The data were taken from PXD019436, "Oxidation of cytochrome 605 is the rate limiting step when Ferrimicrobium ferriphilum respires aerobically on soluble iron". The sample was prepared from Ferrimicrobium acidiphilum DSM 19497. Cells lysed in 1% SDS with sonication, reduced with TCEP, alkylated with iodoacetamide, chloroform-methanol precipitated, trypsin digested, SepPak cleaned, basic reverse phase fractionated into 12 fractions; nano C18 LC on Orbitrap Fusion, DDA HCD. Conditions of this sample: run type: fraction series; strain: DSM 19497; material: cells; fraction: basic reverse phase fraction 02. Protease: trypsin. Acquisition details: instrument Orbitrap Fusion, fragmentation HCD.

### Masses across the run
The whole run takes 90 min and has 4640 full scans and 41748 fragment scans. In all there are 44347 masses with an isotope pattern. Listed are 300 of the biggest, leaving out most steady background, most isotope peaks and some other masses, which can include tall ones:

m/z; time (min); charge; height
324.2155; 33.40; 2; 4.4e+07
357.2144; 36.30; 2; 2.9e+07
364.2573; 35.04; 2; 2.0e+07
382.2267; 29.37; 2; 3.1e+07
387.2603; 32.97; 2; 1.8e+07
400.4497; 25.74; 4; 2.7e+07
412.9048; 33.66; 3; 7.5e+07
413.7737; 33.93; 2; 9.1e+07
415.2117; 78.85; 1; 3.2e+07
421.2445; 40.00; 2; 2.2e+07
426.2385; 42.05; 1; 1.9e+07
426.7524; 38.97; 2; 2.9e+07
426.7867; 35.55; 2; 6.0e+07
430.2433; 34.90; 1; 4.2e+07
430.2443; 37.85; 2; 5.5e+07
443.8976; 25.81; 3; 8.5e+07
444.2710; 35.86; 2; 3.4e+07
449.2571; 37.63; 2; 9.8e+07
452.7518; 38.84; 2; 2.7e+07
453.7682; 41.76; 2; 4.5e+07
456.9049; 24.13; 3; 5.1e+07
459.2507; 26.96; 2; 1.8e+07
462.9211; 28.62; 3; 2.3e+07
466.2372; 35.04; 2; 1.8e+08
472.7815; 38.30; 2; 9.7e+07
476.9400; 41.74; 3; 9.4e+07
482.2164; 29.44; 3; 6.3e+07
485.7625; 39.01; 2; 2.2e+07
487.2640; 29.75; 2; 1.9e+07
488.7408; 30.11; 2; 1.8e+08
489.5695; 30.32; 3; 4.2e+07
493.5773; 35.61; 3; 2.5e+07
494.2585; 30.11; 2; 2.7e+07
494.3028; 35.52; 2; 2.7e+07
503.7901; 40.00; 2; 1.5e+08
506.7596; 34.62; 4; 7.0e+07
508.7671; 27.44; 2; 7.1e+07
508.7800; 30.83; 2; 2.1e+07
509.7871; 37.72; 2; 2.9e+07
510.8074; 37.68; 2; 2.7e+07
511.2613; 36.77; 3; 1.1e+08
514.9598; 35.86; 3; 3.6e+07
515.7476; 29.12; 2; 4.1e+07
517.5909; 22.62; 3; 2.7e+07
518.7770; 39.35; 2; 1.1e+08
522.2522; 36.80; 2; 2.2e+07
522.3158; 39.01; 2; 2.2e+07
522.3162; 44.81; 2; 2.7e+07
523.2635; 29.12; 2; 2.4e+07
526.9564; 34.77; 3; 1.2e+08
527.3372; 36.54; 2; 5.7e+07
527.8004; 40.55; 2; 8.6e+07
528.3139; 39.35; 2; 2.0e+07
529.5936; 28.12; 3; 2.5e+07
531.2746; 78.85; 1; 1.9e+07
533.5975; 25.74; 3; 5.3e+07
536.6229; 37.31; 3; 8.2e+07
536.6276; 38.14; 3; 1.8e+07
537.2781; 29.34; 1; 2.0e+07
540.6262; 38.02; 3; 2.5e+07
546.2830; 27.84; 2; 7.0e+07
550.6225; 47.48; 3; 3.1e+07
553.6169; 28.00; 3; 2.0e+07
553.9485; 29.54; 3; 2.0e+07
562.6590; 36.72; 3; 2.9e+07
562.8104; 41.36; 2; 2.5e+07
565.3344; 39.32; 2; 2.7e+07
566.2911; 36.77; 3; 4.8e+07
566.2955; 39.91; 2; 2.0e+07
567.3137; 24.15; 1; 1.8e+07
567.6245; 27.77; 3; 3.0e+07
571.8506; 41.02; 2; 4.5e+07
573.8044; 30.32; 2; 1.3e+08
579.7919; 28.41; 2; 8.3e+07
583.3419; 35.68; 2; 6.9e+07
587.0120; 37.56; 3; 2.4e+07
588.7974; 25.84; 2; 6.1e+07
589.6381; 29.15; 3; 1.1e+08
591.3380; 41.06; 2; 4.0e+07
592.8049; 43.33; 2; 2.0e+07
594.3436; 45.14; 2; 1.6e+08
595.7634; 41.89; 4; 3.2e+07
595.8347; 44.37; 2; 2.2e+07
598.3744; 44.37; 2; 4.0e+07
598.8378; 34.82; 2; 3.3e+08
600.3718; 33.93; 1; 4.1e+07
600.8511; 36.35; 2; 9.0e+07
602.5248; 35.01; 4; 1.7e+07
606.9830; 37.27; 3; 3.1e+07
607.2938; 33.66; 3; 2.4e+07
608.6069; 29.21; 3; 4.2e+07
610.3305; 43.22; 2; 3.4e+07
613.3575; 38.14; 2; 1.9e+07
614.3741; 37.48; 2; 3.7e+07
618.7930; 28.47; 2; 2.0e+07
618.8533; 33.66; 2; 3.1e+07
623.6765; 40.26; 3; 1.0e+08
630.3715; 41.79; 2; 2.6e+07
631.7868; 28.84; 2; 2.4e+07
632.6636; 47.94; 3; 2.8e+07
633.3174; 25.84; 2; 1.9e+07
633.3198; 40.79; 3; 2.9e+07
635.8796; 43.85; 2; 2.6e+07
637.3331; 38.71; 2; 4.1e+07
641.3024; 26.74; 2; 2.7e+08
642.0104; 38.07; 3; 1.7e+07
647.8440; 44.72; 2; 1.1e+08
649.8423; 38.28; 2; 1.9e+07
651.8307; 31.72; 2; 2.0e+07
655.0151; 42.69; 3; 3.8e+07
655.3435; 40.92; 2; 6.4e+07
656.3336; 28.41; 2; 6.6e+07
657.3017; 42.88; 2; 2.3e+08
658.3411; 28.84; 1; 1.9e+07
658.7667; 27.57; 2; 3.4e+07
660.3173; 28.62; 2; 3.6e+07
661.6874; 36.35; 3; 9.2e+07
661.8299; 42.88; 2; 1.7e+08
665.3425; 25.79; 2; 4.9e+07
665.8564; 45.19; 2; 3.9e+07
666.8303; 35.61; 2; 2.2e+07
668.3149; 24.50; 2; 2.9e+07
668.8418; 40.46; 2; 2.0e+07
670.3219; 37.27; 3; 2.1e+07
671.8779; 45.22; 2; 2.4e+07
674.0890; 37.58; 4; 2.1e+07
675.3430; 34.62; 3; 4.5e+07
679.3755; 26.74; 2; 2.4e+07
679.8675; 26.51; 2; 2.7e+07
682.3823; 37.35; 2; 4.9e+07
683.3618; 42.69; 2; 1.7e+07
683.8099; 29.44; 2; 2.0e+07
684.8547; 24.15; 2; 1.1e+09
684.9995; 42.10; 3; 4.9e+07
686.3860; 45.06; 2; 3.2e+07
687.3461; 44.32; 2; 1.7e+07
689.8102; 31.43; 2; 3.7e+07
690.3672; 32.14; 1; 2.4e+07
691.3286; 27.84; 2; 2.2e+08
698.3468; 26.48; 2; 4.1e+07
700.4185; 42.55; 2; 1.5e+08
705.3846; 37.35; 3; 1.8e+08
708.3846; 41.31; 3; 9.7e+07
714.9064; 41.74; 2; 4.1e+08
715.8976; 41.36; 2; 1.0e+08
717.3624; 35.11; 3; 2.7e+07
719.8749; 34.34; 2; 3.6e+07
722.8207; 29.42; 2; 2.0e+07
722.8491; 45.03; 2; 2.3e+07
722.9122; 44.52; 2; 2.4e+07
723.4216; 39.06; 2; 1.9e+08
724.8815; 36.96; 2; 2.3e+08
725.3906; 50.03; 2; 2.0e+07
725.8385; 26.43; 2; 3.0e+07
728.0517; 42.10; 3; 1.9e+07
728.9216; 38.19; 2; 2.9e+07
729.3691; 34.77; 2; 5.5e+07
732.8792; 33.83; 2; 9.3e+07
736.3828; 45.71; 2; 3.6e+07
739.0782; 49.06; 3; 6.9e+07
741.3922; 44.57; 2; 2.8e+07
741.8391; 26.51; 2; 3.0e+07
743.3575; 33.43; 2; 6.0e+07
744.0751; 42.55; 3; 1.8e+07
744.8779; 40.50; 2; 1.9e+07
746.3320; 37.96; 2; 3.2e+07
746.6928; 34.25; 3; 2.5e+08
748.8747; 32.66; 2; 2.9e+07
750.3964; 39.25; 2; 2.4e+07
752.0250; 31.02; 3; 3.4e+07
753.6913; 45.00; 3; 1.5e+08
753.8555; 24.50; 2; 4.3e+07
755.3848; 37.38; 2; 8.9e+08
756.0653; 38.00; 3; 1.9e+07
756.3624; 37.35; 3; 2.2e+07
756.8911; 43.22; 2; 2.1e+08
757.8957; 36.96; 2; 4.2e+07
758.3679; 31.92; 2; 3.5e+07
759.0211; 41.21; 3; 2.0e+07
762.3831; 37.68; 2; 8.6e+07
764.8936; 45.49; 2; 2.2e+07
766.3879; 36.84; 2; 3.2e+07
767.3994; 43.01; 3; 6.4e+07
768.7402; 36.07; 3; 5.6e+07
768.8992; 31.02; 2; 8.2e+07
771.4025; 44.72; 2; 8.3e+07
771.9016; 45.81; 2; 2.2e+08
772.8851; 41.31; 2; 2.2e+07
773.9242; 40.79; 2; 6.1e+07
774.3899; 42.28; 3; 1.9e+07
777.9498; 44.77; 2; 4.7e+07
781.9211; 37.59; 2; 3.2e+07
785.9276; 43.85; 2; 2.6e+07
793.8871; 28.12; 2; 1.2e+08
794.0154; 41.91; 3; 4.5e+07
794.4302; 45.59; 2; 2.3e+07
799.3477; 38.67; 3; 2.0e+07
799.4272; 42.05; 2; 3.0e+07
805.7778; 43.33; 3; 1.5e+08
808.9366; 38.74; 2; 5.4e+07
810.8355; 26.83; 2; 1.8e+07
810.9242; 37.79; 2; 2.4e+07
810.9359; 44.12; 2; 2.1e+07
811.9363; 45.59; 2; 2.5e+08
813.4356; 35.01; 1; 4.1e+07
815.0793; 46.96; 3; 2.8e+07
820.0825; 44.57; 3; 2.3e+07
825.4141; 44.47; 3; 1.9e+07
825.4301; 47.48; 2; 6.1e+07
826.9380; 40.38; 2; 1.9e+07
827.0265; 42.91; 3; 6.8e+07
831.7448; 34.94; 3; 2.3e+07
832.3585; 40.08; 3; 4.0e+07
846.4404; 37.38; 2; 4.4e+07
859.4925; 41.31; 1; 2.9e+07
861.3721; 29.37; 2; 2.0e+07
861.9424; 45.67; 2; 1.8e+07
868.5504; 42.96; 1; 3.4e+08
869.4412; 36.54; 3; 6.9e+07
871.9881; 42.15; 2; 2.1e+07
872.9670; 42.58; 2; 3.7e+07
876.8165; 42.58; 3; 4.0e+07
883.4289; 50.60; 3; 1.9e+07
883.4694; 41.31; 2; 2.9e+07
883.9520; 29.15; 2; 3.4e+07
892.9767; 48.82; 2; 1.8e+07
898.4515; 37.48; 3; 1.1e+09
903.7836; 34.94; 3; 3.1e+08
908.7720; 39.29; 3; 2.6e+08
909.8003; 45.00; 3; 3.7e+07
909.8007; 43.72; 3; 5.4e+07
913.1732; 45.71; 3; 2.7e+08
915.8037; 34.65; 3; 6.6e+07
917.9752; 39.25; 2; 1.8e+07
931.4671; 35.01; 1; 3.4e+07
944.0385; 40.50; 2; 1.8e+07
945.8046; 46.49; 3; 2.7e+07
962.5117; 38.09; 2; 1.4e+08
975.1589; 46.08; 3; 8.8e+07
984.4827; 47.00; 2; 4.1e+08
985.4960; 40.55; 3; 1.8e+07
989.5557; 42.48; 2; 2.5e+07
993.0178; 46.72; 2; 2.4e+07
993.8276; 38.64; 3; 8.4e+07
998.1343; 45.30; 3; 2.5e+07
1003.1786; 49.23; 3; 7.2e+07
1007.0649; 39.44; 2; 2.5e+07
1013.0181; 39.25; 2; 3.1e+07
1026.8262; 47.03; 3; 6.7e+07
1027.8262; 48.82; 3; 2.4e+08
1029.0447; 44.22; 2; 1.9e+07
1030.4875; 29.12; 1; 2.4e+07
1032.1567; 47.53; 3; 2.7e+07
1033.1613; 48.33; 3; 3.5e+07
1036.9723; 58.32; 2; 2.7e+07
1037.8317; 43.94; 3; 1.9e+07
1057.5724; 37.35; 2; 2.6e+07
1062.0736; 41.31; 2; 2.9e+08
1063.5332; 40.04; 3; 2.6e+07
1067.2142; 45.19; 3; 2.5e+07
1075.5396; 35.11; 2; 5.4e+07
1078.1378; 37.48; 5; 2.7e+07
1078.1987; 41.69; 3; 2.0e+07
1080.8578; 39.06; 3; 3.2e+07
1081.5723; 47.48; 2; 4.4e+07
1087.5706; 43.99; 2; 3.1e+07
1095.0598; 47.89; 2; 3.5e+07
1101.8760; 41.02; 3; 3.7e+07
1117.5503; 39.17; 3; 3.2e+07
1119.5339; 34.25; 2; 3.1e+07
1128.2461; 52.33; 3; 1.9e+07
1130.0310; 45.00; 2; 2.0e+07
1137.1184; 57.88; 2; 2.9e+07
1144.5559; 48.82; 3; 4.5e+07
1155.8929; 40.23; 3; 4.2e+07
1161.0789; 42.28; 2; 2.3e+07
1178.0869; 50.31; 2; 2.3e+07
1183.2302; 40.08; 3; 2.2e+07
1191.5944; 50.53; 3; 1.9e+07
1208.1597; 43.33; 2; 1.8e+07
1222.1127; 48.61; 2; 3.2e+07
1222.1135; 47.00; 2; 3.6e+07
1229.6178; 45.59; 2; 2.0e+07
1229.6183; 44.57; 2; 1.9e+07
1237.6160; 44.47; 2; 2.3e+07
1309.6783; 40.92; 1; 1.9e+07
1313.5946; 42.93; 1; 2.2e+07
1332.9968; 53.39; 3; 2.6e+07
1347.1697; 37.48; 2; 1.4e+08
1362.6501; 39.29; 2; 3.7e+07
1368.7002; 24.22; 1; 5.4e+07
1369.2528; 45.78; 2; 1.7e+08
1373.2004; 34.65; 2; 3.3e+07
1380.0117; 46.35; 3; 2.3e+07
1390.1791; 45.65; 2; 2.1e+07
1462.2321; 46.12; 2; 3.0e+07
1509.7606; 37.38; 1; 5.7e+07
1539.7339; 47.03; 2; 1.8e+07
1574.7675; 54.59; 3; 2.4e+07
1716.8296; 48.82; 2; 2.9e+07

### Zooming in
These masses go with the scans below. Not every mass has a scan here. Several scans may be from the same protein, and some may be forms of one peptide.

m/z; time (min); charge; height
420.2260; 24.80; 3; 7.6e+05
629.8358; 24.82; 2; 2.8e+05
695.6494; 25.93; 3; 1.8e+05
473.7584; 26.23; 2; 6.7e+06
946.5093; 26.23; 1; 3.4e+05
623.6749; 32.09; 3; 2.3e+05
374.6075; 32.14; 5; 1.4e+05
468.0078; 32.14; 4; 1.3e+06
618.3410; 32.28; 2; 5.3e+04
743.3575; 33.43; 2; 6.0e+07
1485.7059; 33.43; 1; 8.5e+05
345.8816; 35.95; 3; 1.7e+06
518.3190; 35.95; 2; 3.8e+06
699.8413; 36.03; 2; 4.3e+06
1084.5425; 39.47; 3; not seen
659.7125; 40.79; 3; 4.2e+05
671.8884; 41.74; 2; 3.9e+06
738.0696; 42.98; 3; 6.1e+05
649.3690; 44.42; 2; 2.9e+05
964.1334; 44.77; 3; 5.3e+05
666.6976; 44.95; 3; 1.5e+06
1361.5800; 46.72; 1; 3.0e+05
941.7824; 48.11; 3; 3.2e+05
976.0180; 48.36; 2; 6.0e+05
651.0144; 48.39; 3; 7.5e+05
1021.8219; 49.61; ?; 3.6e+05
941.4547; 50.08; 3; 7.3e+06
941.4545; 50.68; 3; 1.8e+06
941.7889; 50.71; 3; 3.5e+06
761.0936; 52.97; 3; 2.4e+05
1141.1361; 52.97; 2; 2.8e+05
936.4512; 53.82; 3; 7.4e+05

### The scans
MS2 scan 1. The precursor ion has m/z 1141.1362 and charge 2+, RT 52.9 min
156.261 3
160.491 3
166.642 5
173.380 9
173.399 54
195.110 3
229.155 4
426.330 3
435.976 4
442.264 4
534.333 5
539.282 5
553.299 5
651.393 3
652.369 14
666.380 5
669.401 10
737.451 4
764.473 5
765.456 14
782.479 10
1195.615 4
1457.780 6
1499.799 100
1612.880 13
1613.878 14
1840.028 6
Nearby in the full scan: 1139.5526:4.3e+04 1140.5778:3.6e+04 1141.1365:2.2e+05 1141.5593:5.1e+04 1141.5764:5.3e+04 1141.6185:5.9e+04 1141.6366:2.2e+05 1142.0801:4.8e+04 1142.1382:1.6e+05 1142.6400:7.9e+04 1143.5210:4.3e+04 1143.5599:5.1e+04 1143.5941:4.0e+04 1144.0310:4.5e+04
Interpreted peaks: 1499.799: y15, 1612.880: y16 +I, 1840.028: y18 +NL, 442.264: b5, 669.401: b7 +NL, 782.479: b8 +I, 539.282: b6-NH3, 651.393: b7-H2O, 652.369: b7-NH3, 764.473: b8-H2O, 765.456: b8-NH3, 1613.878: y16 13C
Proposed sequence: GTALVNLIPLQ(deam)DGESIAAVLGTK
Conf.: 45%
Alternative assignments: something else [55%]
Protein: DNA topoisomerase (ATP-hydrolyzing) (gyrA, A0A0D8FTI6), if the peptide is right

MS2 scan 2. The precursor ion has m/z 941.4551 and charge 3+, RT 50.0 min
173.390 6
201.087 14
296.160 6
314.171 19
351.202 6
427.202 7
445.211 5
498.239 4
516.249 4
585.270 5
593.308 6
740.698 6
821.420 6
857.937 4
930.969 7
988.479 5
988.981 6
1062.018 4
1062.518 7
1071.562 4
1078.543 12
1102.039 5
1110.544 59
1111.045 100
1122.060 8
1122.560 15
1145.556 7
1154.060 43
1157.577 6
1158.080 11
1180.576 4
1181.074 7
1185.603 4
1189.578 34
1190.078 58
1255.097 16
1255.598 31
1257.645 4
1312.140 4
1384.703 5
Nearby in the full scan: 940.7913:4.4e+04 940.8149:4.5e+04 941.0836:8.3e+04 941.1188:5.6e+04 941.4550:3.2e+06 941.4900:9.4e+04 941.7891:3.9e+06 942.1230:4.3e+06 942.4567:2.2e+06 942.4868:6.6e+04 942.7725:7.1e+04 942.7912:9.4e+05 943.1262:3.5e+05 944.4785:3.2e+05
Interpreted peaks: 593.308: y5, 821.420: y7 +LD, 1071.562: y9 +HI, 1185.603: y10 +N, 1384.703: y12 +QA, 930.969: y16++, 988.479: y17++ +D, 1062.018: y18++ +F, 1110.544: y19++ +P, 1154.060: y20++ +S, 1189.578: y21++ +A, 1255.097: y22++ +M, 201.087: b2 +EA, 314.171: b3 +L, 445.211: b4 +M, 516.249: b5 +A, 1078.543: y19-CH4SO++, 1102.039: y19-NH3++, 1122.060: y20-CH4SO++, 1157.577: y21-CH4SO++, 1180.576: y21-H2O++, 1181.074: y21-NH3++, 296.160: b3-H2O, 427.202: b4-H2O, 498.239: b5-H2O, 585.270: b6-H2O, 988.981: y17++ 13C, 1062.518: y18++ 13C, 1111.045: y19++ 13C, 1122.560: y20-CH4SO++ 13C, 1158.080: y21-CH4SO++ 13C, 1190.078: y21++ 13C, 1255.598: y22++ 13C
Proposed sequence: EALMASPFDFSELQANHILDM(ox)TLGR
Conf.: 99%
Alternative assignments: n/a
Protein: DNA topoisomerase (ATP-hydrolyzing) (gyrA, A0A0D8FTI6)

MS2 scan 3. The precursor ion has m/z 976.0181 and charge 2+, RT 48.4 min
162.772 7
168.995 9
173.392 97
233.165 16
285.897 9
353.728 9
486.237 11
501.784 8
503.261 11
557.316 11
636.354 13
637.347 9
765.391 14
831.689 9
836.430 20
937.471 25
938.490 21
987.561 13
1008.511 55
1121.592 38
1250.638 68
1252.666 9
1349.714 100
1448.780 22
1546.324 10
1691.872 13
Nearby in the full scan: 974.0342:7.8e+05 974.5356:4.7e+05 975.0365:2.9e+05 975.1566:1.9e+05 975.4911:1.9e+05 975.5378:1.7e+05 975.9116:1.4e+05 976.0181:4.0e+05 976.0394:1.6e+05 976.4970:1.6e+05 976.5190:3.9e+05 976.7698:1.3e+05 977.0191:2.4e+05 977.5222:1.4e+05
Interpreted peaks: 636.354: y6, 765.391: y7 +E, 836.430: y8 +A, 937.471: y9 +T, 1008.511: y10 +A, 1121.592: y11 +I, 1250.638: y12 +E, 1349.714: y13 +V, 1448.780: y14 +V, 503.261: b5, 486.237: b5-NH3, 233.165: a2
Proposed sequence: FIAGNVVEIATAESGVFAR
Conf.: 99%
Alternative assignments: n/a
Protein: Glutamate 5-kinase (proB, A0A0D8FYY1)

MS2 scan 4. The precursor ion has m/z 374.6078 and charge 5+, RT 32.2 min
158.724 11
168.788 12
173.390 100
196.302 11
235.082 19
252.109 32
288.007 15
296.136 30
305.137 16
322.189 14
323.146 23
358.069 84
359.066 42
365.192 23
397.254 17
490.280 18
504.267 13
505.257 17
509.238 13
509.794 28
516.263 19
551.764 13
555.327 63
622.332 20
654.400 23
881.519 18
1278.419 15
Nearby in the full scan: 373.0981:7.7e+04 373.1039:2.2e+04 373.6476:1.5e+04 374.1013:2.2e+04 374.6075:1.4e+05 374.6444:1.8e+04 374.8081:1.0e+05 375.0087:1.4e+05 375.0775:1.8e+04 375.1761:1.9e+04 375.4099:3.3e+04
Interpreted peaks: 397.254: y3 +HIK, 555.327: y5 +AS, 654.400: y6 +V, 881.519: y8 +NL, 509.794: y9++ +H, 323.146: b3 +ANH, 551.764: b11++, 305.137: b3-H2O, 505.257: b5-H2O, 296.136: internal ASH, 365.192: internal NHL
Proposed sequence: ANHLSASAVHNLVASHIK
Conf.: 90%
Alternative assignments: n/a
Protein: Potassium-transporting ATPase KdpC subunit (kdpC1, A0A0D8FU99)

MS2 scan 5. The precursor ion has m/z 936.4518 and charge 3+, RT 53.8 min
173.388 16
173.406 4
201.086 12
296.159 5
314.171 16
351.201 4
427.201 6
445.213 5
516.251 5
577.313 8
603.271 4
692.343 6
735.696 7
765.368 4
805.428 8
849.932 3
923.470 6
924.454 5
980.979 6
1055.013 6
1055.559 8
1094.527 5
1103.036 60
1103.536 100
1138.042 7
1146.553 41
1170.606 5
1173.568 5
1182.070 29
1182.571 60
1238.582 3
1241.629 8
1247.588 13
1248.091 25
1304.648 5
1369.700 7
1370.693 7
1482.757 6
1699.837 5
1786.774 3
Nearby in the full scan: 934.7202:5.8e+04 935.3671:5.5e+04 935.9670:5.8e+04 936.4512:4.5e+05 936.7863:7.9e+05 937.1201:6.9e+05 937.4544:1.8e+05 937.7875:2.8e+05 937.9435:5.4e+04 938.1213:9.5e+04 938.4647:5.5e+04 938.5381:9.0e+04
Relative to scan 2, the neutral mass is about 15.01 Da lighter. Recurring here: scan 2's b2, b3, b4 and b5. Shifted by that mass, divided by the ion's charge: that scan's y10 to 1170.606, y12 to 1369.700, y16++ to 923.470, y17++ to 980.979, y19++ to 1103.036.
Interpreted peaks: 577.313: y5, 692.343: y6 +D, 805.428: y7 +L, 1055.559: y9 +HI, 1170.606: y10 +N(deam), 1241.629: y11 +A, 1369.700: y12 +Q, 1482.757: y13 +L, 849.932: y15++ +SE, 923.470: y16++ +F, 980.979: y17++ +D, 1103.036: y19++ +PF, 1146.553: y20++ +S, 1182.070: y21++ +A, 1247.588: y22++ +M, 201.086: b2 +EA, 314.171: b3 +L, 445.213: b4 +M, 516.251: b5 +A, 603.271: b6 +S, 1094.527: y19-NH3++, 1138.042: y20-NH3++, 1173.568: y21-NH3++, 1238.582: y22-H2O++, 296.159: b3-H2O, 427.201: b4-H2O, 1103.536: y19++ 13C, 1182.571: y21++ 13C, 1248.091: y22++ 13C, 1370.693: y12 13C
Proposed sequence: EALMASPFDFSELQAN(deam)HILDMTLGR
Conf.: 98%
Alternative assignments: n/a
Protein: DNA topoisomerase (ATP-hydrolyzing) (gyrA, A0A0D8FTI6)

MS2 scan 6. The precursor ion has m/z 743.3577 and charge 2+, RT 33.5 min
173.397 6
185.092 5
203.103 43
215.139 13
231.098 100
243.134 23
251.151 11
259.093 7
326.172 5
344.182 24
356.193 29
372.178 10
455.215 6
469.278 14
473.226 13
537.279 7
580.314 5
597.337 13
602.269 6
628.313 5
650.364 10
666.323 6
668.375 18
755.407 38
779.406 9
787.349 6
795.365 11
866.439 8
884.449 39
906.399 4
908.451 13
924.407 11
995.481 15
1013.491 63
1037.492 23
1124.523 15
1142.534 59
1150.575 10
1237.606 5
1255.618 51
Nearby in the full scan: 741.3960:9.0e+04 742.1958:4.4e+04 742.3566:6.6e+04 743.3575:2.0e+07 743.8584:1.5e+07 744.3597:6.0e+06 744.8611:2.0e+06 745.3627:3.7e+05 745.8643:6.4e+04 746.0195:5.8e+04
Interpreted peaks: 356.193: y3 +HLS, 469.278: y4 +L, 597.337: y5 +Q, 668.375: y6 +A, 755.407: y7 +S, 884.449: y8 +E, 1013.491: y9 +E, 1142.534: y10 +E, 1255.618: y11 +L, 628.313: y11++, 231.098: b2 +TE, 344.182: b3 +L, 473.226: b4 +E, 602.269: b5 +E, 580.314: y5-NH3, 650.364: y6-H2O, 866.439: y8-H2O, 995.481: y9-H2O, 1124.523: y10-H2O, 1237.606: y11-H2O, 326.172: b3-H2O, 455.215: b4-H2O, 203.103: a2, 215.139: internal EL-CO, 243.134: internal EL, 251.151: internal LH, 259.093: internal EE, 372.178: internal ELE
Proposed sequence: TELEEESAQLHLS
Conf.: 99%
Alternative assignments: n/a
Protein: DNA topoisomerase (ATP-hydrolyzing) (gyrA, A0A0D8FTI6)

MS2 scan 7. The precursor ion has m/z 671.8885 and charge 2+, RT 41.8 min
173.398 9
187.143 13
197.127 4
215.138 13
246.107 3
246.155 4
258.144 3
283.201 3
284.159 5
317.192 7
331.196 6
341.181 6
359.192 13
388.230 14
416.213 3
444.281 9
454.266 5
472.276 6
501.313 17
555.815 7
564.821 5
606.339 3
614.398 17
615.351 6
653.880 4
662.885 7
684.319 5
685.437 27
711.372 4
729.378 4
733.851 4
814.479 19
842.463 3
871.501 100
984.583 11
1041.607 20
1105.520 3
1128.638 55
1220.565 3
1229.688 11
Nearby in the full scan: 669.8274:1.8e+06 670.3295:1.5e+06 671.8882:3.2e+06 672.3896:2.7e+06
Interpreted peaks: 246.155: y2 +AR, 317.192: y3 +A, 388.230: y4 +A, 501.313: y5 +L, 614.398: y6 +L, 685.437: y7 +A, 814.479: y8 +E, 871.501: y9 +G, 984.583: y10 +L, 1041.607: y11 +G, 1128.638: y12 +S, 564.821: y12++, 1229.688: y13 +T, 615.351: y13++, 215.138: b2 +IT, 359.192: b4 +SG, 472.276: b5 +L, 729.378: b8 +GEA, 842.463: b9 +L, 555.815: y12-H2O++, 606.339: y13-H2O++, 197.127: b2-H2O, 284.159: b3-H2O, 341.181: b4-H2O, 454.266: b5-H2O, 711.372: b8-H2O, 187.143: a2, 331.196: a4, 444.281: a5, 662.885: parent-H2O++, 246.107: internal TSG, 258.144: internal SGL
Proposed sequence: ITSGLGEALLAAAR
Conf.: 99%
Alternative assignments: n/a
Protein: Phosphoribosylamine--glycine ligase (purD, A0A0D8FVE0)

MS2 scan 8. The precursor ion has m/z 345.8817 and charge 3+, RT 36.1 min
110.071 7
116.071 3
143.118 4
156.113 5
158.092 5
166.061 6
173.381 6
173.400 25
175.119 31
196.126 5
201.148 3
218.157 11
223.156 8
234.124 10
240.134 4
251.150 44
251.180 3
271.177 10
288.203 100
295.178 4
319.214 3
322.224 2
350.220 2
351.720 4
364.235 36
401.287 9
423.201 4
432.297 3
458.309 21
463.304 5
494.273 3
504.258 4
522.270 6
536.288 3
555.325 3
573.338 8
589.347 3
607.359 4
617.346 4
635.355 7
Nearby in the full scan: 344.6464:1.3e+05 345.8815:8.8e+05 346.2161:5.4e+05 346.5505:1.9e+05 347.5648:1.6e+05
Interpreted peaks: 175.119: y1 +R, 288.203: y2 +L, 401.287: y3 +L, 201.148: y3++, 458.309: y4 +G, 573.338: y5 +D, 251.150: b2 +LH, 364.235: b3 +I, 463.304: b4 +V, 635.355: b6 +DG, 158.092: y1-NH3, 271.177: y2-NH3, 555.325: y5-H2O, 617.346: b6-H2O, 223.156: a2, 607.359: a6, 350.220: internal HIV, 110.071: imm. H
Proposed sequence: LHIVDGLLR
Conf.: 99%
Alternative assignments: n/a
Protein: DNA topoisomerase (ATP-hydrolyzing) (gyrA, A0A0D8FTI6)

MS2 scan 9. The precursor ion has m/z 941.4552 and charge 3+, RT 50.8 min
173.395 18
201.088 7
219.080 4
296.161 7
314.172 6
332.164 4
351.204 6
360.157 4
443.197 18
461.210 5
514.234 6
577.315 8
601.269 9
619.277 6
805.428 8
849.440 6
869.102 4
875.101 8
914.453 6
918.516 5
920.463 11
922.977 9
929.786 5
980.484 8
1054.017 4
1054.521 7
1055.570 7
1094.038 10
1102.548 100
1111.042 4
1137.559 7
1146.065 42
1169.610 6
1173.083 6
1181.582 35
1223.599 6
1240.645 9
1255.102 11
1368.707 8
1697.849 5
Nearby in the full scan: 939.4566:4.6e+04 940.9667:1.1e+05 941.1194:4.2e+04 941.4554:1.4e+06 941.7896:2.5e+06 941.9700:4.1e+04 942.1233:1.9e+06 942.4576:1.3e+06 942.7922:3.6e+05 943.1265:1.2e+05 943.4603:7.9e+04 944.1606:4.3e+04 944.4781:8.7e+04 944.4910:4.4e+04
Same precursor as scan 2. A modification may sit on another residue here, which would move the fragments between the two sites. Shared peaks include that scan's b2, b3 and y22++.
Interpreted peaks: 577.315: y5, 805.428: y7 +LD, 918.516: y8 +I, 1055.570: y9 +H, 1169.610: y10 +N, 1240.645: y11 +A, 1368.707: y12 +Q, 849.440: y15++ +SEL, 922.977: y16++ +F, 980.484: y17++ +D, 1054.017: y18++ +F, 1102.548: y19++ +P, 1146.065: y20++ +S, 1181.582: y21++ +A, 1255.102: y22++ +M(ox), 201.088: b2 +EA, 314.172: b3 +L, 461.210: b4 +M(ox), 619.277: b6 +AS, 914.453: y16-NH3++, 1094.038: y19-NH3++, 1137.559: y20-NH3++, 1173.083: y21-NH3++, 296.161: b3-H2O, 443.197: b4-H2O, 514.234: b5-H2O, 601.269: b6-H2O, 219.080: internal M(ox)A, 332.164: internal ALM(ox), 360.157: internal PFD, 1054.521: y18++ 13C
Proposed sequence: EALM(ox)ASPFDFSELQANHILDMTLGR
Conf.: 99%
Alternative assignments: n/a
Protein: DNA topoisomerase (ATP-hydrolyzing) (gyrA, A0A0D8FTI6)

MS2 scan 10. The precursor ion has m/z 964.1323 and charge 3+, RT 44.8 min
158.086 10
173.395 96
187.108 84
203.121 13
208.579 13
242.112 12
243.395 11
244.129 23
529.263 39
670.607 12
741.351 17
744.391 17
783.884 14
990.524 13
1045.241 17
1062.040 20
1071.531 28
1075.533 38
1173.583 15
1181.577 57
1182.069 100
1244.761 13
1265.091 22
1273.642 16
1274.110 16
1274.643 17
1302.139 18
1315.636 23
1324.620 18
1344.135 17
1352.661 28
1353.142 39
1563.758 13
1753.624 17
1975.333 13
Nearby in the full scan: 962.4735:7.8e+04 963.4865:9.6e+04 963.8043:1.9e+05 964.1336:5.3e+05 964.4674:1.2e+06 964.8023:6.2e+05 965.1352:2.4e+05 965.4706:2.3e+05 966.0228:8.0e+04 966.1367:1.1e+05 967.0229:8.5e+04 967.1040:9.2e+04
Interpreted peaks: 187.108: y2 +PA, 244.129: y3 +G, 529.263: y6 +PST, 741.351: y8 +PD, 1071.531: b9, 1075.533: b20++, 1181.577: b22++ +PD, 1352.661: b26++, 1265.091: b24-NH3++, 1315.636: b25-NH3++, 1344.135: b26-NH3++, 203.121: a2, 1182.069: b22++ 13C
Proposed sequence: MVQDFSLLHPLIDGHGNFGAPDPSTGPA
Conf.: 60%
Alternative assignments: something else [40%]
Protein: DNA topoisomerase (ATP-hydrolyzing) (gyrA, A0A0D8FTI6), if the peptide is right

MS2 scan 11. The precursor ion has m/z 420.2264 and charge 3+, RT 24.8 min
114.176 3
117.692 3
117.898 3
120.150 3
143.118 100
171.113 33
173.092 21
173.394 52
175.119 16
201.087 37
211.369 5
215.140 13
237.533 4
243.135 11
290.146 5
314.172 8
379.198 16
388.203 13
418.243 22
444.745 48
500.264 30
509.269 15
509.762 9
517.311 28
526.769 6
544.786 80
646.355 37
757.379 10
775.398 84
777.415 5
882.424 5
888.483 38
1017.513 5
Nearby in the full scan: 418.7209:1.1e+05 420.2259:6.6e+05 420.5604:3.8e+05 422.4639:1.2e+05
Interpreted peaks: 175.119: y1 +R, 290.146: y2 +N(deam), 418.243: y3 +K, 517.311: y4 +V, 646.355: y5 +E, 775.398: y6 +E, 388.203: y6++, 888.483: y7 +I, 444.745: y7++, 509.269: y8++ +E, 544.786: y9++ +A, 171.113: b2 +AV, 379.198: y6-H2O++, 500.264: y8-H2O++, 143.118: a2, 173.092: internal AE-CO, 201.087: internal AE, 215.140: internal EI-CO, 243.135: internal EI, 314.172: internal AEI
Proposed sequence: AVAEIEEVKN(deam)R
Conf.: 99%
Alternative assignments: n/a
Protein: DNA topoisomerase (ATP-hydrolyzing) (gyrA, A0A0D8FTI6)

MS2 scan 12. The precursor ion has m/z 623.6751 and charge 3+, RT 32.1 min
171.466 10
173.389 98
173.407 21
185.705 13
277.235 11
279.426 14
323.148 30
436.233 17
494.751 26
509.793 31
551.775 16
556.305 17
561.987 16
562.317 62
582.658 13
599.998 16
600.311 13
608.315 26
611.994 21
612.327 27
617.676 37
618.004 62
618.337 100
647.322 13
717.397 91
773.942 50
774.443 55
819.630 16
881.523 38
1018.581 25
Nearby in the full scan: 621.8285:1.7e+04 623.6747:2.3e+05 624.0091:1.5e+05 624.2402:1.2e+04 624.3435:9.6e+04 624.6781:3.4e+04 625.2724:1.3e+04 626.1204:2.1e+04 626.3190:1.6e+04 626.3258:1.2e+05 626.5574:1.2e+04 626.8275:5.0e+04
Same neutral mass as scan 4, at another charge and at about the same time. Shared peaks include scan 4's b3, b11++, y8 and y9++.
Interpreted peaks: 881.523: y8, 1018.581: y9 +H, 509.793: y9++, 717.397: y14++, 773.942: y15++ +L, 599.998: y17+++ +NH, 323.148: b3 +ANH, 436.233: b4 +L, 494.751: b10++, 551.775: b11++ +N, 608.315: b12++ +L, 617.676: parent-H2O+++, 618.004: parent-NH3+++, 618.337: parent-NH3+++ 13C, 774.443: y15++ 13C
Proposed sequence: ANHLSASAVHNLVASHIK
Conf.: 90%
Alternative assignments: n/a
Protein: Potassium-transporting ATPase KdpC subunit (kdpC1, A0A0D8FU99)

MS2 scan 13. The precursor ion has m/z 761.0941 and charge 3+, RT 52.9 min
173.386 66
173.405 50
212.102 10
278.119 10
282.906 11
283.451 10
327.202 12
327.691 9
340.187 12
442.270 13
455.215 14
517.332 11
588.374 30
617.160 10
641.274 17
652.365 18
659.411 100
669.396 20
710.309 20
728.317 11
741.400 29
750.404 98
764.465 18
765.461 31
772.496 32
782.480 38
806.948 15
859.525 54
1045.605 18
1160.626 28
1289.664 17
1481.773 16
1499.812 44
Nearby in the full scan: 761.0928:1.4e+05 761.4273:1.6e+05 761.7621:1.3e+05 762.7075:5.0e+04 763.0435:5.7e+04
Interpreted peaks: 517.332: y5, 588.374: y6 +A, 659.411: y7 +A, 772.496: y8 +I, 859.525: y9 +S, 1160.626: y12 +DGE, 1289.664: y13 +Q(deam), 1499.812: y15 +PL, 750.404: y15++, 806.948: y16++ +I, 442.270: b5, 669.396: b7 +NL, 782.480: b8 +I, 741.400: y15-H2O++, 212.102: b3-H2O, 652.365: b7-NH3, 764.465: b8-H2O, 765.461: b8-NH3, 327.202: internal LVN, 340.187: internal PLQ(deam), 455.215: internal PLQ(deam)D
Proposed sequence: GTALVNLIPLQ(deam)DGESIAAVLGTK
Conf.: 98%
Alternative assignments: n/a
Protein: DNA topoisomerase (ATP-hydrolyzing) (gyrA, A0A0D8FTI6)

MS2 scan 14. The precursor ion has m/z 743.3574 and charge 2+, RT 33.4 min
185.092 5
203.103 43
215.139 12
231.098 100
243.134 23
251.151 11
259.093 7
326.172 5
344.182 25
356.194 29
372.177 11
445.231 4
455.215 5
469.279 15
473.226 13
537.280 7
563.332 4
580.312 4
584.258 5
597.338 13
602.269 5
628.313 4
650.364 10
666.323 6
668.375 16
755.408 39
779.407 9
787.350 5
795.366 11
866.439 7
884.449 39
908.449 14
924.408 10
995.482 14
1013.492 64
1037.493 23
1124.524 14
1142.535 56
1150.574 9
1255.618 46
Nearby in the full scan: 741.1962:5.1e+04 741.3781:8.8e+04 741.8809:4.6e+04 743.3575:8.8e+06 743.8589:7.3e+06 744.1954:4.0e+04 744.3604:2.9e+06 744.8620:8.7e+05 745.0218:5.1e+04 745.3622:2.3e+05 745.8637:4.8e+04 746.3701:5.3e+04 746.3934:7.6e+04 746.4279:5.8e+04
The same precursor as scan 6 and at about the same time. Shared peaks include that scan's y5, y6, y7, y8, y9, y10, y11 and y11++.
Interpreted peaks: 356.194: y3 +HLS, 469.279: y4 +L, 597.338: y5 +Q, 668.375: y6 +A, 755.408: y7 +S, 884.449: y8 +E, 1013.492: y9 +E, 1142.535: y10 +E, 1255.618: y11 +L, 628.313: y11++, 231.098: b2 +TE, 344.182: b3 +L, 473.226: b4 +E, 602.269: b5 +E, 580.312: y5-NH3, 650.364: y6-H2O, 866.439: y8-H2O, 995.482: y9-H2O, 1124.524: y10-H2O, 326.172: b3-H2O, 455.215: b4-H2O, 584.258: b5-H2O, 203.103: a2, 445.231: a4, 215.139: internal EL-CO, 243.134: internal EL, 251.151: internal LH, 259.093: internal EE, 372.177: internal ELE
Proposed sequence: TELEEESAQLHLS
Conf.: 99%
Alternative assignments: n/a
Protein: DNA topoisomerase (ATP-hydrolyzing) (gyrA, A0A0D8FTI6)

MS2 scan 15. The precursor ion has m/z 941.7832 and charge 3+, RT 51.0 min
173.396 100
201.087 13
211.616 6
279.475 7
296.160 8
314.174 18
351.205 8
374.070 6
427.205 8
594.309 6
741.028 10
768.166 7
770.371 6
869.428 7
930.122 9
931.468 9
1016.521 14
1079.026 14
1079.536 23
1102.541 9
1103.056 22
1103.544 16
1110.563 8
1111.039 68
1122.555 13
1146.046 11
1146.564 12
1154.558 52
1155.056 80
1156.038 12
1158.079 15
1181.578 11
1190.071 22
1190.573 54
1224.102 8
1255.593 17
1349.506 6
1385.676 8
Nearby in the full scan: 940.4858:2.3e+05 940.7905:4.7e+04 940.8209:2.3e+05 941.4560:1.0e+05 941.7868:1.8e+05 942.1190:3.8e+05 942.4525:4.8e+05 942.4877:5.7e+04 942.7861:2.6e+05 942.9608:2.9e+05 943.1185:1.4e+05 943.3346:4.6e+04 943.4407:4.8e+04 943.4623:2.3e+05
Interpreted peaks: 1385.676: y12, 931.468: y16++, 1111.039: y19++ +PFD, 1154.558: y20++ +S, 1190.071: y21++ +A, 1255.593: y22++ +M, 201.087: b2 +EA, 314.174: b3 +L, 1102.541: y19-NH3++, 1122.555: y20-CH4SO++, 1146.046: y20-NH3++, 1158.079: y21-CH4SO++, 1181.578: y21-NH3++, 296.160: b3-H2O, 427.205: b4-H2O, 1155.056: y20++ 13C, 1190.573: y21++ 13C
Proposed sequence: EALMASPFDFSELQAN(deam)HILDM(ox)TLGR
Conf.: 40%
Alternative assignments: EALMASPFDFSELQ(deam)ANHILDM(ox)TLGR [40%]; something else [20%]
Protein: DNA topoisomerase (ATP-hydrolyzing) (gyrA, A0A0D8FTI6), if the peptide is right

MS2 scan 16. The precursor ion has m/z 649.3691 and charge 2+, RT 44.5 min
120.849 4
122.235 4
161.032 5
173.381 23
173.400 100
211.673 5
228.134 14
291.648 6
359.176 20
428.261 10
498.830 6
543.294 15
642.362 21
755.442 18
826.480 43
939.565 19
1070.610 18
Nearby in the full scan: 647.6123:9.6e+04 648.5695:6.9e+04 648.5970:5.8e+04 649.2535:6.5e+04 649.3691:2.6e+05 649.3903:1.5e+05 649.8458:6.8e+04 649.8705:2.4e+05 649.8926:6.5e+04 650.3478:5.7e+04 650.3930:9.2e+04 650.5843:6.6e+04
Interpreted peaks: 428.261: y4, 642.362: y6 +VD, 826.480: y8 +AI, 939.565: y9 +L, 1070.610: y10 +M, 228.134: b2 +IN, 359.176: b3 +M, 543.294: b5 +LA, 755.442: b7 +IV
Proposed sequence: INMLAIVDGVPR
Conf.: 99%
Alternative assignments: n/a
Protein: DNA topoisomerase (ATP-hydrolyzing) (gyrA, A0A0D8FTI6)

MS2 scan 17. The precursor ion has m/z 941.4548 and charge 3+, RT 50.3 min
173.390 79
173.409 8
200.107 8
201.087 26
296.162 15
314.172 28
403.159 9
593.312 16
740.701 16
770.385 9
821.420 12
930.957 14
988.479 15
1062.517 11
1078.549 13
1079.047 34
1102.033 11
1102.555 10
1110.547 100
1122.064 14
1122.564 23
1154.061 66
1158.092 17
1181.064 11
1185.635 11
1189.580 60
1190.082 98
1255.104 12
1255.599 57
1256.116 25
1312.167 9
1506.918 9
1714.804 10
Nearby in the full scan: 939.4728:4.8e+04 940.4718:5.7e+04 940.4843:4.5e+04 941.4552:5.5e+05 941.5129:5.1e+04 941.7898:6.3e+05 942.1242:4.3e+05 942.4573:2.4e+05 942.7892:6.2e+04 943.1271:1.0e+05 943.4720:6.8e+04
Same precursor as scan 2 and at about the same time. The peaks in common include scan 2's y5, y7, y16++, y17++, y19++, y20++, y21++ and y22++.
Interpreted peaks: 593.312: y5, 821.420: y7 +LD, 930.957: y16++, 988.479: y17++ +D, 1110.547: y19++ +PF, 1154.061: y20++ +S, 1189.580: y21++ +A, 1255.104: y22++ +M, 201.087: b2 +EA, 314.172: b3 +L, 1078.549: y19-CH4SO++, 1102.033: y19-NH3++, 1122.064: y20-CH4SO++, 1181.064: y21-NH3++, 296.162: b3-H2O, 1122.564: y20-CH4SO++ 13C, 1190.082: y21++ 13C
Proposed sequence: EALMASPFDFSELQANHILDM(ox)TLGR
Conf.: 90%
Alternative assignments: n/a
Protein: DNA topoisomerase (ATP-hydrolyzing) (gyrA, A0A0D8FTI6)

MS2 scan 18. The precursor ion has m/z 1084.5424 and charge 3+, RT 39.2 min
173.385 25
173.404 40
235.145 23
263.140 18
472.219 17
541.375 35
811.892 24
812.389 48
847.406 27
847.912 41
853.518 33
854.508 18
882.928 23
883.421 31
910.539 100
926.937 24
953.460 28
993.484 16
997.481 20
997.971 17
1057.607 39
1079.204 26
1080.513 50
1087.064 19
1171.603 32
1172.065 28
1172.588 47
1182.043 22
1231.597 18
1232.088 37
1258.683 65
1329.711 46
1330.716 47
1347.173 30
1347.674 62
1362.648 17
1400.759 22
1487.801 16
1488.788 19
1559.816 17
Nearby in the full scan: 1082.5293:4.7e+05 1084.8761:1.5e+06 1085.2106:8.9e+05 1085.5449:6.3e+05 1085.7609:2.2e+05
Interpreted peaks: 541.375: y5, 853.518: y8 +PTN, 910.539: y9 +G, 1057.607: y10 +F, 1258.683: y12 +SN, 1329.711: y13 +A, 1400.759: y14 +A, 1487.801: y15 +S, 993.484: b9, 1080.513: b10 +S, 811.892: b15++, 847.406: b16++ +A, 882.928: b17++ +A, 997.481: b20++ +SAA, 1171.603: y24-H2O++, 953.460: b19-NH3++, 472.219: internal PPYN, 812.389: b15++ 13C, 847.912: b16++ 13C, 883.421: b17++ 13C, 1330.716: y13 13C
Proposed sequence: FFEGRPSATSPPYNAAASAASNFGPTNPALLK
Conf.: 90%
Alternative assignments: n/a
Protein: Potassium-transporting ATPase KdpC subunit (kdpC1, A0A0D8FU99)

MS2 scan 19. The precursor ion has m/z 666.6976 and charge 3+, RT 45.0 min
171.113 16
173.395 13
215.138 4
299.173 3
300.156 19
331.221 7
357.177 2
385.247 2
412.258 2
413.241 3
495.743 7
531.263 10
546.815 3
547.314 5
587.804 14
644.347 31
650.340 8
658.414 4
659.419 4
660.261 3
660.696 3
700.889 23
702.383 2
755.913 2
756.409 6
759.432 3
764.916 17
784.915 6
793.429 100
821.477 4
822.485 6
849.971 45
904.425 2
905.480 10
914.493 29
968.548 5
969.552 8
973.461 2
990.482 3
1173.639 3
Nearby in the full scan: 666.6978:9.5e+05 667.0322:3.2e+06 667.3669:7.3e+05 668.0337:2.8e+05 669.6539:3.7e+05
Interpreted peaks: 331.221: y2 +RR, 650.340: y5 +FGD, 990.482: y8 +PQD, 495.743: y8++, 531.263: y9++ +A, 587.804: y10++ +L, 644.347: y11++ +L, 700.889: y12++ +I, 764.916: y13++ +Q, 793.429: y14++ +G, 849.971: y15++ +I, 914.493: y16++ +E, 171.113: b2 +GL, 300.156: b3 +E, 413.241: b4 +I, 973.461: y8-NH3, 755.913: y13-H2O++, 756.409: y13-NH3++, 784.915: y14-NH3++, 905.480: y16-H2O++, 385.247: a4, 660.696: parent-H2O+++, 299.173: internal IGQ, 412.258: internal IGQI, 660.261: internal PQDFGD
Proposed sequence: GLEIGQILLAPQDFGDRR
Conf.: 99%
Alternative assignments: n/a
Protein: Glutamate 5-kinase (proB, A0A0D8FYY1)

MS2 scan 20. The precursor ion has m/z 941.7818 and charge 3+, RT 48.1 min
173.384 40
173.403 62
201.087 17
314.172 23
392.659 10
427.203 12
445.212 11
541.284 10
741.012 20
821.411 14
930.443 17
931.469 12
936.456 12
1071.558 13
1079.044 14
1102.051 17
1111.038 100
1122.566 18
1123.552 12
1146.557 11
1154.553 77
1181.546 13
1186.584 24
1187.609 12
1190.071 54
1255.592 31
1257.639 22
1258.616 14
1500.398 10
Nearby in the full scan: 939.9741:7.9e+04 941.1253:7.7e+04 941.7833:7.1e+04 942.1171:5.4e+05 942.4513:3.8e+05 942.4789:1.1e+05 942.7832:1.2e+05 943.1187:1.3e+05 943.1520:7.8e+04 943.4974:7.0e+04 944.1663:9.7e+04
Against scan 9, the neutral mass is about 0.98 Da heavier. Recurring here: that scan's b2 and b3. Moved by the same mass, divided by the ion's charge: that scan's y22++ to 1255.592.
Interpreted peaks: 821.411: y7, 1071.558: y9 +HI, 1186.584: y10 +N(deam), 1257.639: y11 +A, 931.469: y16++, 1111.038: y19++ +PFD, 1154.553: y20++ +S, 1190.071: y21++ +A, 1255.592: y22++ +M, 201.087: b2 +EA, 314.172: b3 +L, 445.212: b4 +M, 1079.044: y19-CH4SO++, 1181.546: y21-NH3++, 427.203: b4-H2O
Proposed sequence: EALMASPFDFSELQAN(deam)HILDM(ox)TLGR
Conf.: 85%
Alternative assignments: something else [15%]
Protein: DNA topoisomerase (ATP-hydrolyzing) (gyrA, A0A0D8FTI6)

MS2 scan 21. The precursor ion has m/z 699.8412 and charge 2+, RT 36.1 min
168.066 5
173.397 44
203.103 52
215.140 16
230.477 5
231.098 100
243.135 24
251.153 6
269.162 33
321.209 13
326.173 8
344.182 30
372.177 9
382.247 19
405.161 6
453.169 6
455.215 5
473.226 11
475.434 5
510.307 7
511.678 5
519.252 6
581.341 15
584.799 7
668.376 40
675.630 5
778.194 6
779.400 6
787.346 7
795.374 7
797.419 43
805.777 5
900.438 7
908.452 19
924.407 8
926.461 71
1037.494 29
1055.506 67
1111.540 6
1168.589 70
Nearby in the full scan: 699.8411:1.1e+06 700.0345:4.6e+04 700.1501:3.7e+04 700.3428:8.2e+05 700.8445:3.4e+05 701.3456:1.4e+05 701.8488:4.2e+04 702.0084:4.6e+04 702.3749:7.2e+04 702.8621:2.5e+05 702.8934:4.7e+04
Against scan 14, this peptide measures about 87.03 Da lighter. Shared peaks include scan 14's b2, b3 and b4. Moved by the same mass: scan 14's y3 to 269.162 (y2 here), y4 to 382.247 (y3 here), y5 to 510.307 (y4 here), y6 to 581.341 (y5 here), y7 to 668.376 (y6 here).
Interpreted peaks: 269.162: y2 +HL, 382.247: y3 +L, 510.307: y4 +Q, 581.341: y5 +A, 668.376: y6 +S, 797.419: y7 +E, 926.461: y8 +E, 1055.506: y9 +E, 1168.589: y10 +L, 584.799: y10++, 231.098: b2 +TE, 344.182: b3 +L, 473.226: b4 +E, 251.153: y2-H2O, 908.452: y8-H2O, 1037.494: y9-H2O, 519.252: y9-H2O++, 326.173: b3-H2O, 455.215: b4-H2O, 203.103: a2, 215.140: internal EL-CO, 243.135: internal EL, 372.177: internal ELE
Proposed sequence: TELEEESAQLHL
Conf.: 99%
Alternative assignments: n/a
Protein: DNA topoisomerase (ATP-hydrolyzing) (gyrA, A0A0D8FTI6)

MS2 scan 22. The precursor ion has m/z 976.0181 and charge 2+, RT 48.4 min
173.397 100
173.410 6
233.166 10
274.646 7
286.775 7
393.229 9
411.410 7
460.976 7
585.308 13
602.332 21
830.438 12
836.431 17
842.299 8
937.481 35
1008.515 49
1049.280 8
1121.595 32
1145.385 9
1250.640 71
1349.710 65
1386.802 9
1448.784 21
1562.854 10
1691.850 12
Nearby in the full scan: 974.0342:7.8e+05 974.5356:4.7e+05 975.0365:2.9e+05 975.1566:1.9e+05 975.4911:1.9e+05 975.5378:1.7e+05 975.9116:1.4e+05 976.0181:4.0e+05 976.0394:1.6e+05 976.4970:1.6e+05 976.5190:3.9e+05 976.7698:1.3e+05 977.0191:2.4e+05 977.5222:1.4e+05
The same precursor as scan 3 and at about the same time. Recurring here: scan 3's y8, y9, y10, y11, y12, y13 and y14.
Interpreted peaks: 393.229: y3 +FAR, 836.431: y8, 937.481: y9 +T, 1008.515: y10 +A, 1121.595: y11 +I, 1250.640: y12 +E, 1349.710: y13 +V, 1448.784: y14 +V, 602.332: b6, 830.438: b8 +VE, 585.308: b6-NH3, 233.166: a2
Proposed sequence: FIAGNVVEIATAESGVFAR
Conf.: 90%
Alternative assignments: n/a
Protein: Glutamate 5-kinase (proB, A0A0D8FYY1)

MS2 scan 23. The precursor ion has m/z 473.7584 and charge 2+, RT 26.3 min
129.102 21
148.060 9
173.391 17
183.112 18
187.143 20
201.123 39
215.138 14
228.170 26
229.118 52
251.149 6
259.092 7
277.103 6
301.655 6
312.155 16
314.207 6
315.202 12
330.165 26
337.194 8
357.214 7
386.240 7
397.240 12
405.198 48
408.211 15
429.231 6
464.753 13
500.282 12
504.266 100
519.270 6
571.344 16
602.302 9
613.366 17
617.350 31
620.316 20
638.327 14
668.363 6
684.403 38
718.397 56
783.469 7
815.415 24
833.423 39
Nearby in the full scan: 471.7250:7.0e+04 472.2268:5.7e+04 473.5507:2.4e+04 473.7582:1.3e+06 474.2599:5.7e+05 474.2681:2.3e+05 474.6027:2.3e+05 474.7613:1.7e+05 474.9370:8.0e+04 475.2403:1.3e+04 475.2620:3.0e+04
Interpreted peaks: 148.060: y1 +E, 277.103: y2 +E, 405.198: y3 +K, 504.266: y4 +V, 617.350: y5 +I, 718.397: y6 +T, 833.423: y7 +D, 229.118: b2 +LD, 330.165: b3 +T, 259.092: y2-H2O, 815.415: y7-H2O, 408.211: y7-H2O++, 312.155: b3-H2O, 201.123: a2, 464.753: parent-H2O++, 187.143: internal TI-CO, 215.138: internal TI, 228.170: internal VK, 314.207: internal TIV, 357.214: internal VKE, 429.231: internal DTIV
Proposed sequence: LDTIVKEE
Conf.: 99%
Alternative assignments: n/a
Protein: DNA topoisomerase (ATP-hydrolyzing) (gyrA, A0A0D8FTI6)

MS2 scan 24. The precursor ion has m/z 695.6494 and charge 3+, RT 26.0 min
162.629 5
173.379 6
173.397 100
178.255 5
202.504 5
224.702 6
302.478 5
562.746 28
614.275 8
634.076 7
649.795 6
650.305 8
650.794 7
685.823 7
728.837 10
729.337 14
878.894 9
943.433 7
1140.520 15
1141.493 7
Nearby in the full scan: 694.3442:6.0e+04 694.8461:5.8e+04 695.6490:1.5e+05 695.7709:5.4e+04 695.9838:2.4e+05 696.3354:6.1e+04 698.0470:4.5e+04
Interpreted peaks: 1140.520: y10, 614.275: y11++ +S, 649.795: y12++ +A, 728.837: y14++ +SA, 729.337: y14++ 13C
Proposed sequence: ISEGNQSAASPEEAAMHEAR
Conf.: 60%
Alternative assignments: something else [40%]
Protein: SPBc2 prophage-derived glycosyltransferase SunS (sunS2, A0A0D8FQT3), if the peptide is right

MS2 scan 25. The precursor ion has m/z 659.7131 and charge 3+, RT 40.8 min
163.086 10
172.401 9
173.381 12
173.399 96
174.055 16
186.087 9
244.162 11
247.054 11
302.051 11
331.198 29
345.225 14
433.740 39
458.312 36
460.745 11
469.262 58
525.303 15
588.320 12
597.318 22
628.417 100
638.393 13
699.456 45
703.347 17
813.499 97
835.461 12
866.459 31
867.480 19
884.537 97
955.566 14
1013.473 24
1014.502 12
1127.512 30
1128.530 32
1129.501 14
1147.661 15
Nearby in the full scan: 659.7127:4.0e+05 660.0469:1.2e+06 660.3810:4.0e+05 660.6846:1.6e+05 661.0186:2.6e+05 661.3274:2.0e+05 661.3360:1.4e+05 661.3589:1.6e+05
Interpreted peaks: 345.225: y3 +AVR, 458.312: y4 +L, 628.417: y6 +GL, 699.456: y7 +A, 813.499: y8 +N, 884.537: y9 +A, 955.566: y10 +A, 525.303: b6, 186.087: internal NA
Proposed sequence: GVPVATVGINNAANAGLLAVR
Conf.: 90%
Alternative assignments: n/a
Protein: N5-carboxyaminoimidazole ribonucleotide mutase (purE, A0A0D8FWX7)

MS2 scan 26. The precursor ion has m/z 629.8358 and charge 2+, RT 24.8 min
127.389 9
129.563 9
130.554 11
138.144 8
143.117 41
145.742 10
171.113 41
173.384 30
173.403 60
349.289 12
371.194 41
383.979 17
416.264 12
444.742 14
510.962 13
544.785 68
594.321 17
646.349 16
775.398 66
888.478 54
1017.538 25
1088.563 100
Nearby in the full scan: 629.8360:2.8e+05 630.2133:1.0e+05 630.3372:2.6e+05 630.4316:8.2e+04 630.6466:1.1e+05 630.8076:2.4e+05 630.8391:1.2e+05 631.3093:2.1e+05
Same neutral mass as scan 11, in a different charge state and at about the same time. Shared peaks include that scan's b2, y5, y6, y7, y7++ and y9++.
Interpreted peaks: 646.349: y5, 775.398: y6 +E, 888.478: y7 +I, 444.742: y7++, 1017.538: y8 +E, 1088.563: y9 +A, 544.785: y9++, 594.321: y10++ +V, 171.113: b2 +AV, 371.194: b4 +AE, 143.117: a2
Proposed sequence: AVAEIEEVKN(deam)R
Conf.: 85%
Alternative assignments: something else [15%]
Protein: DNA topoisomerase (ATP-hydrolyzing) (gyrA, A0A0D8FTI6)

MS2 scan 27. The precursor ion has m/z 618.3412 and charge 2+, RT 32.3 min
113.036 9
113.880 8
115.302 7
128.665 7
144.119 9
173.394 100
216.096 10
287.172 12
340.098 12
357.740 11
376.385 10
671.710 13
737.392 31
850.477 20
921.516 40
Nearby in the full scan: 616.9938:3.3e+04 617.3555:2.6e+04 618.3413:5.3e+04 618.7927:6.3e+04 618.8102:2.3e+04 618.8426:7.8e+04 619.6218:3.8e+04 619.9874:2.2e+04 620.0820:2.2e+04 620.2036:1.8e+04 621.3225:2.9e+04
Interpreted peaks: 737.392: y7, 850.477: y8 +I, 921.516: y9 +A, 216.096: b3 +TGG
Proposed sequence: TGGVAIATYAGVR
Conf.: 90%
Alternative assignments: n/a
Protein: Bifunctional protein GlmU (glmU1, A0A0D8FW64)

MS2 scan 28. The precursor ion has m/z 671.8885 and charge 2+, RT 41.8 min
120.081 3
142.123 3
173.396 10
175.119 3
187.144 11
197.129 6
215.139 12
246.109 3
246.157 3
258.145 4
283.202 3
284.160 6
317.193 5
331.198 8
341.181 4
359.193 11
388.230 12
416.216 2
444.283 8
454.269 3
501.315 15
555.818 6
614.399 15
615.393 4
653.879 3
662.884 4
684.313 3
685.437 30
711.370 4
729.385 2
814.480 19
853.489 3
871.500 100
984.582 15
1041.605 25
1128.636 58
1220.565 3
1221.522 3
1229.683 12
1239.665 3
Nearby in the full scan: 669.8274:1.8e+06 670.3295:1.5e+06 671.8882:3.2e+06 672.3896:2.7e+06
Same precursor as scan 7 and at about the same time. The peaks in common include scan 7's y6, y7, y8, y9, y10, y11, y12 and y13.
Interpreted peaks: 175.119: y1 +R, 246.157: y2 +A, 317.193: y3 +A, 388.230: y4 +A, 501.315: y5 +L, 614.399: y6 +L, 685.437: y7 +A, 814.480: y8 +E, 871.500: y9 +G, 984.582: y10 +L, 1041.605: y11 +G, 1128.636: y12 +S, 1229.683: y13 +T, 215.139: b2 +IT, 359.193: b4 +SG, 729.385: b8, 853.489: y9-H2O, 555.818: y12-H2O++, 197.129: b2-H2O, 284.160: b3-H2O, 341.181: b4-H2O, 454.269: b5-H2O, 711.370: b8-H2O, 187.144: a2, 331.198: a4, 662.884: parent-H2O++, 246.109: internal TSG, 258.145: internal SGL
Proposed sequence: ITSGLGEALLAAAR
Conf.: 99%
Alternative assignments: n/a
Protein: Phosphoribosylamine--glycine ligase (purD, A0A0D8FVE0)

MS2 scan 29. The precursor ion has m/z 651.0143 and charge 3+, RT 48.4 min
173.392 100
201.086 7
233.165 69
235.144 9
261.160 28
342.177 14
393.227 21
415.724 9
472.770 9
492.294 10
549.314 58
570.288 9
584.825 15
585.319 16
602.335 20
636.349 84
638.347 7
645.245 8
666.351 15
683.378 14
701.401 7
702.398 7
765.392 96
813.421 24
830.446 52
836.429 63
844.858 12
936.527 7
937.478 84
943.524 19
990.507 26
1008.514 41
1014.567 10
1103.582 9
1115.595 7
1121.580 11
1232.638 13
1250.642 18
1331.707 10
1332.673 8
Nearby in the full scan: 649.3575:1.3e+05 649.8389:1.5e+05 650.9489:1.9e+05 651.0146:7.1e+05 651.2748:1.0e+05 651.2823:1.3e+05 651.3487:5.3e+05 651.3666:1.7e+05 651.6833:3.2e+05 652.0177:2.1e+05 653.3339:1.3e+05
The same neutral mass as scan 3, at another charge and at about the same time. Shared peaks include scan 3's y6, y7, y8, y9, y10 and y12.
Interpreted peaks: 393.227: y3 +FAR, 492.294: y4 +V, 549.314: y5 +G, 636.349: y6 +S, 765.392: y7 +E, 836.429: y8 +A, 937.478: y9 +T, 1008.514: y10 +A, 1250.642: y12 +EI, 261.160: b2 +FI, 602.335: b6, 701.401: b7 +V, 830.446: b8 +E, 943.524: b9 +I, 1014.567: b10 +A, 990.507: y10-H2O, 1103.582: y11-H2O, 1232.638: y12-H2O, 1331.707: y13-H2O, 1332.673: y13-NH3, 666.351: y13-H2O++, 813.421: b8-NH3, 233.165: a2, 201.086: internal AE, 342.177: internal AGNV
Proposed sequence: FIAGNVVEIATAESGVFAR
Conf.: 99%
Alternative assignments: n/a
Protein: Glutamate 5-kinase (proB, A0A0D8FYY1)

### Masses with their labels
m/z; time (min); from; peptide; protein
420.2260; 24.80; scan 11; AVAEIEEVKN(deam)R; gyrA
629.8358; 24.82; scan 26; AVAEIEEVKN(deam)R; gyrA
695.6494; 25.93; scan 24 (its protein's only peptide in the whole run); ISEGNQSAASPEEAAMHEAR (uncertain); sunS2, if the peptide is right (rests on one peptide)
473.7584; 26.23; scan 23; LDTIVKEE; gyrA
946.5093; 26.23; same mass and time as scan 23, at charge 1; LDTIVKEE; gyrA
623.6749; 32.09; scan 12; ANHLSASAVHNLVASHIK; kdpC1
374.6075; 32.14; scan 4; ANHLSASAVHNLVASHIK; kdpC1
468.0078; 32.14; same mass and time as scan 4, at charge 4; ANHLSASAVHNLVASHIK; kdpC1
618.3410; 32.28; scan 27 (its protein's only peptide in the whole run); TGGVAIATYAGVR; glmU1 (rests on one peptide)
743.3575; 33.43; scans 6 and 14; TELEEESAQLHLS; gyrA
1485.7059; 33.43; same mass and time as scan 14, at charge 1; TELEEESAQLHLS; gyrA
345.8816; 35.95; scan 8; LHIVDGLLR; gyrA
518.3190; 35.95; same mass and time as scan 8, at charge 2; LHIVDGLLR; gyrA
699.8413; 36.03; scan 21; TELEEESAQLHL; gyrA
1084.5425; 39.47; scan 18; FFEGRPSATSPPYNAAASAASNFGPTNPALLK; kdpC1
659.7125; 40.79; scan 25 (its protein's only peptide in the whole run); GVPVATVGINNAANAGLLAVR; purE (rests on one peptide)
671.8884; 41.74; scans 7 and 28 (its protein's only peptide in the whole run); ITSGLGEALLAAAR; purD (rests on one peptide)
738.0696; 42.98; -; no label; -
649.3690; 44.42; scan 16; INMLAIVDGVPR; gyrA
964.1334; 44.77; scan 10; MVQDFSLLHPLIDGHGNFGAPDPSTGPA (uncertain); gyrA, if the peptide is right
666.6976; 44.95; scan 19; GLEIGQILLAPQDFGDRR; proB
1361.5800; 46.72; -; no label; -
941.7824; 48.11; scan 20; EALMASPFDFSELQAN(deam)HILDM(ox)TLGR; gyrA
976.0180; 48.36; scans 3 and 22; FIAGNVVEIATAESGVFAR; proB
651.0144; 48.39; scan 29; FIAGNVVEIATAESGVFAR; proB
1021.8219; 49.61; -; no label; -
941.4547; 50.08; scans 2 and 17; EALMASPFDFSELQANHILDM(ox)TLGR; gyrA
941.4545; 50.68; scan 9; EALM(ox)ASPFDFSELQANHILDMTLGR; gyrA
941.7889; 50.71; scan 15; EALMASPFDFSELQAN(deam)HILDM(ox)TLGR (only a guess); gyrA, if the peptide is right
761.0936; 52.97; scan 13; GTALVNLIPLQ(deam)DGESIAAVLGTK; gyrA
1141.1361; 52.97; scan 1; GTALVNLIPLQ(deam)DGESIAAVLGTK (only a guess); gyrA, if the peptide is right
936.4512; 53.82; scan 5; EALMASPFDFSELQAN(deam)HILDMTLGR; gyrA

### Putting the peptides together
- Scans 2, 5, 6, 8, 9, 11, 13, 14, 16, 17, 20, 21, 23 and 26: 8 peptides of DNA topoisomerase (ATP-hydrolyzing) (gyrA, A0A0D8FTI6). These scans cover residues 250-260, 336-347, 381-389, 412-436, 443-455, 469-476 and 587-609 of its 820 residues. Scans 1, 10 and 15 may belong here too.
- Scans 3, 19, 22 and 29: 2 peptides of Glutamate 5-kinase (proB, A0A0D8FYY1). These scans cover residues 93-110 and 306-324 of its 363 residues.
- Scans 4, 12 and 18: 2 peptides of Potassium-transporting ATPase KdpC subunit (kdpC1, A0A0D8FU99). These scans cover residues 66-97 and 149-166 of its 192 residues.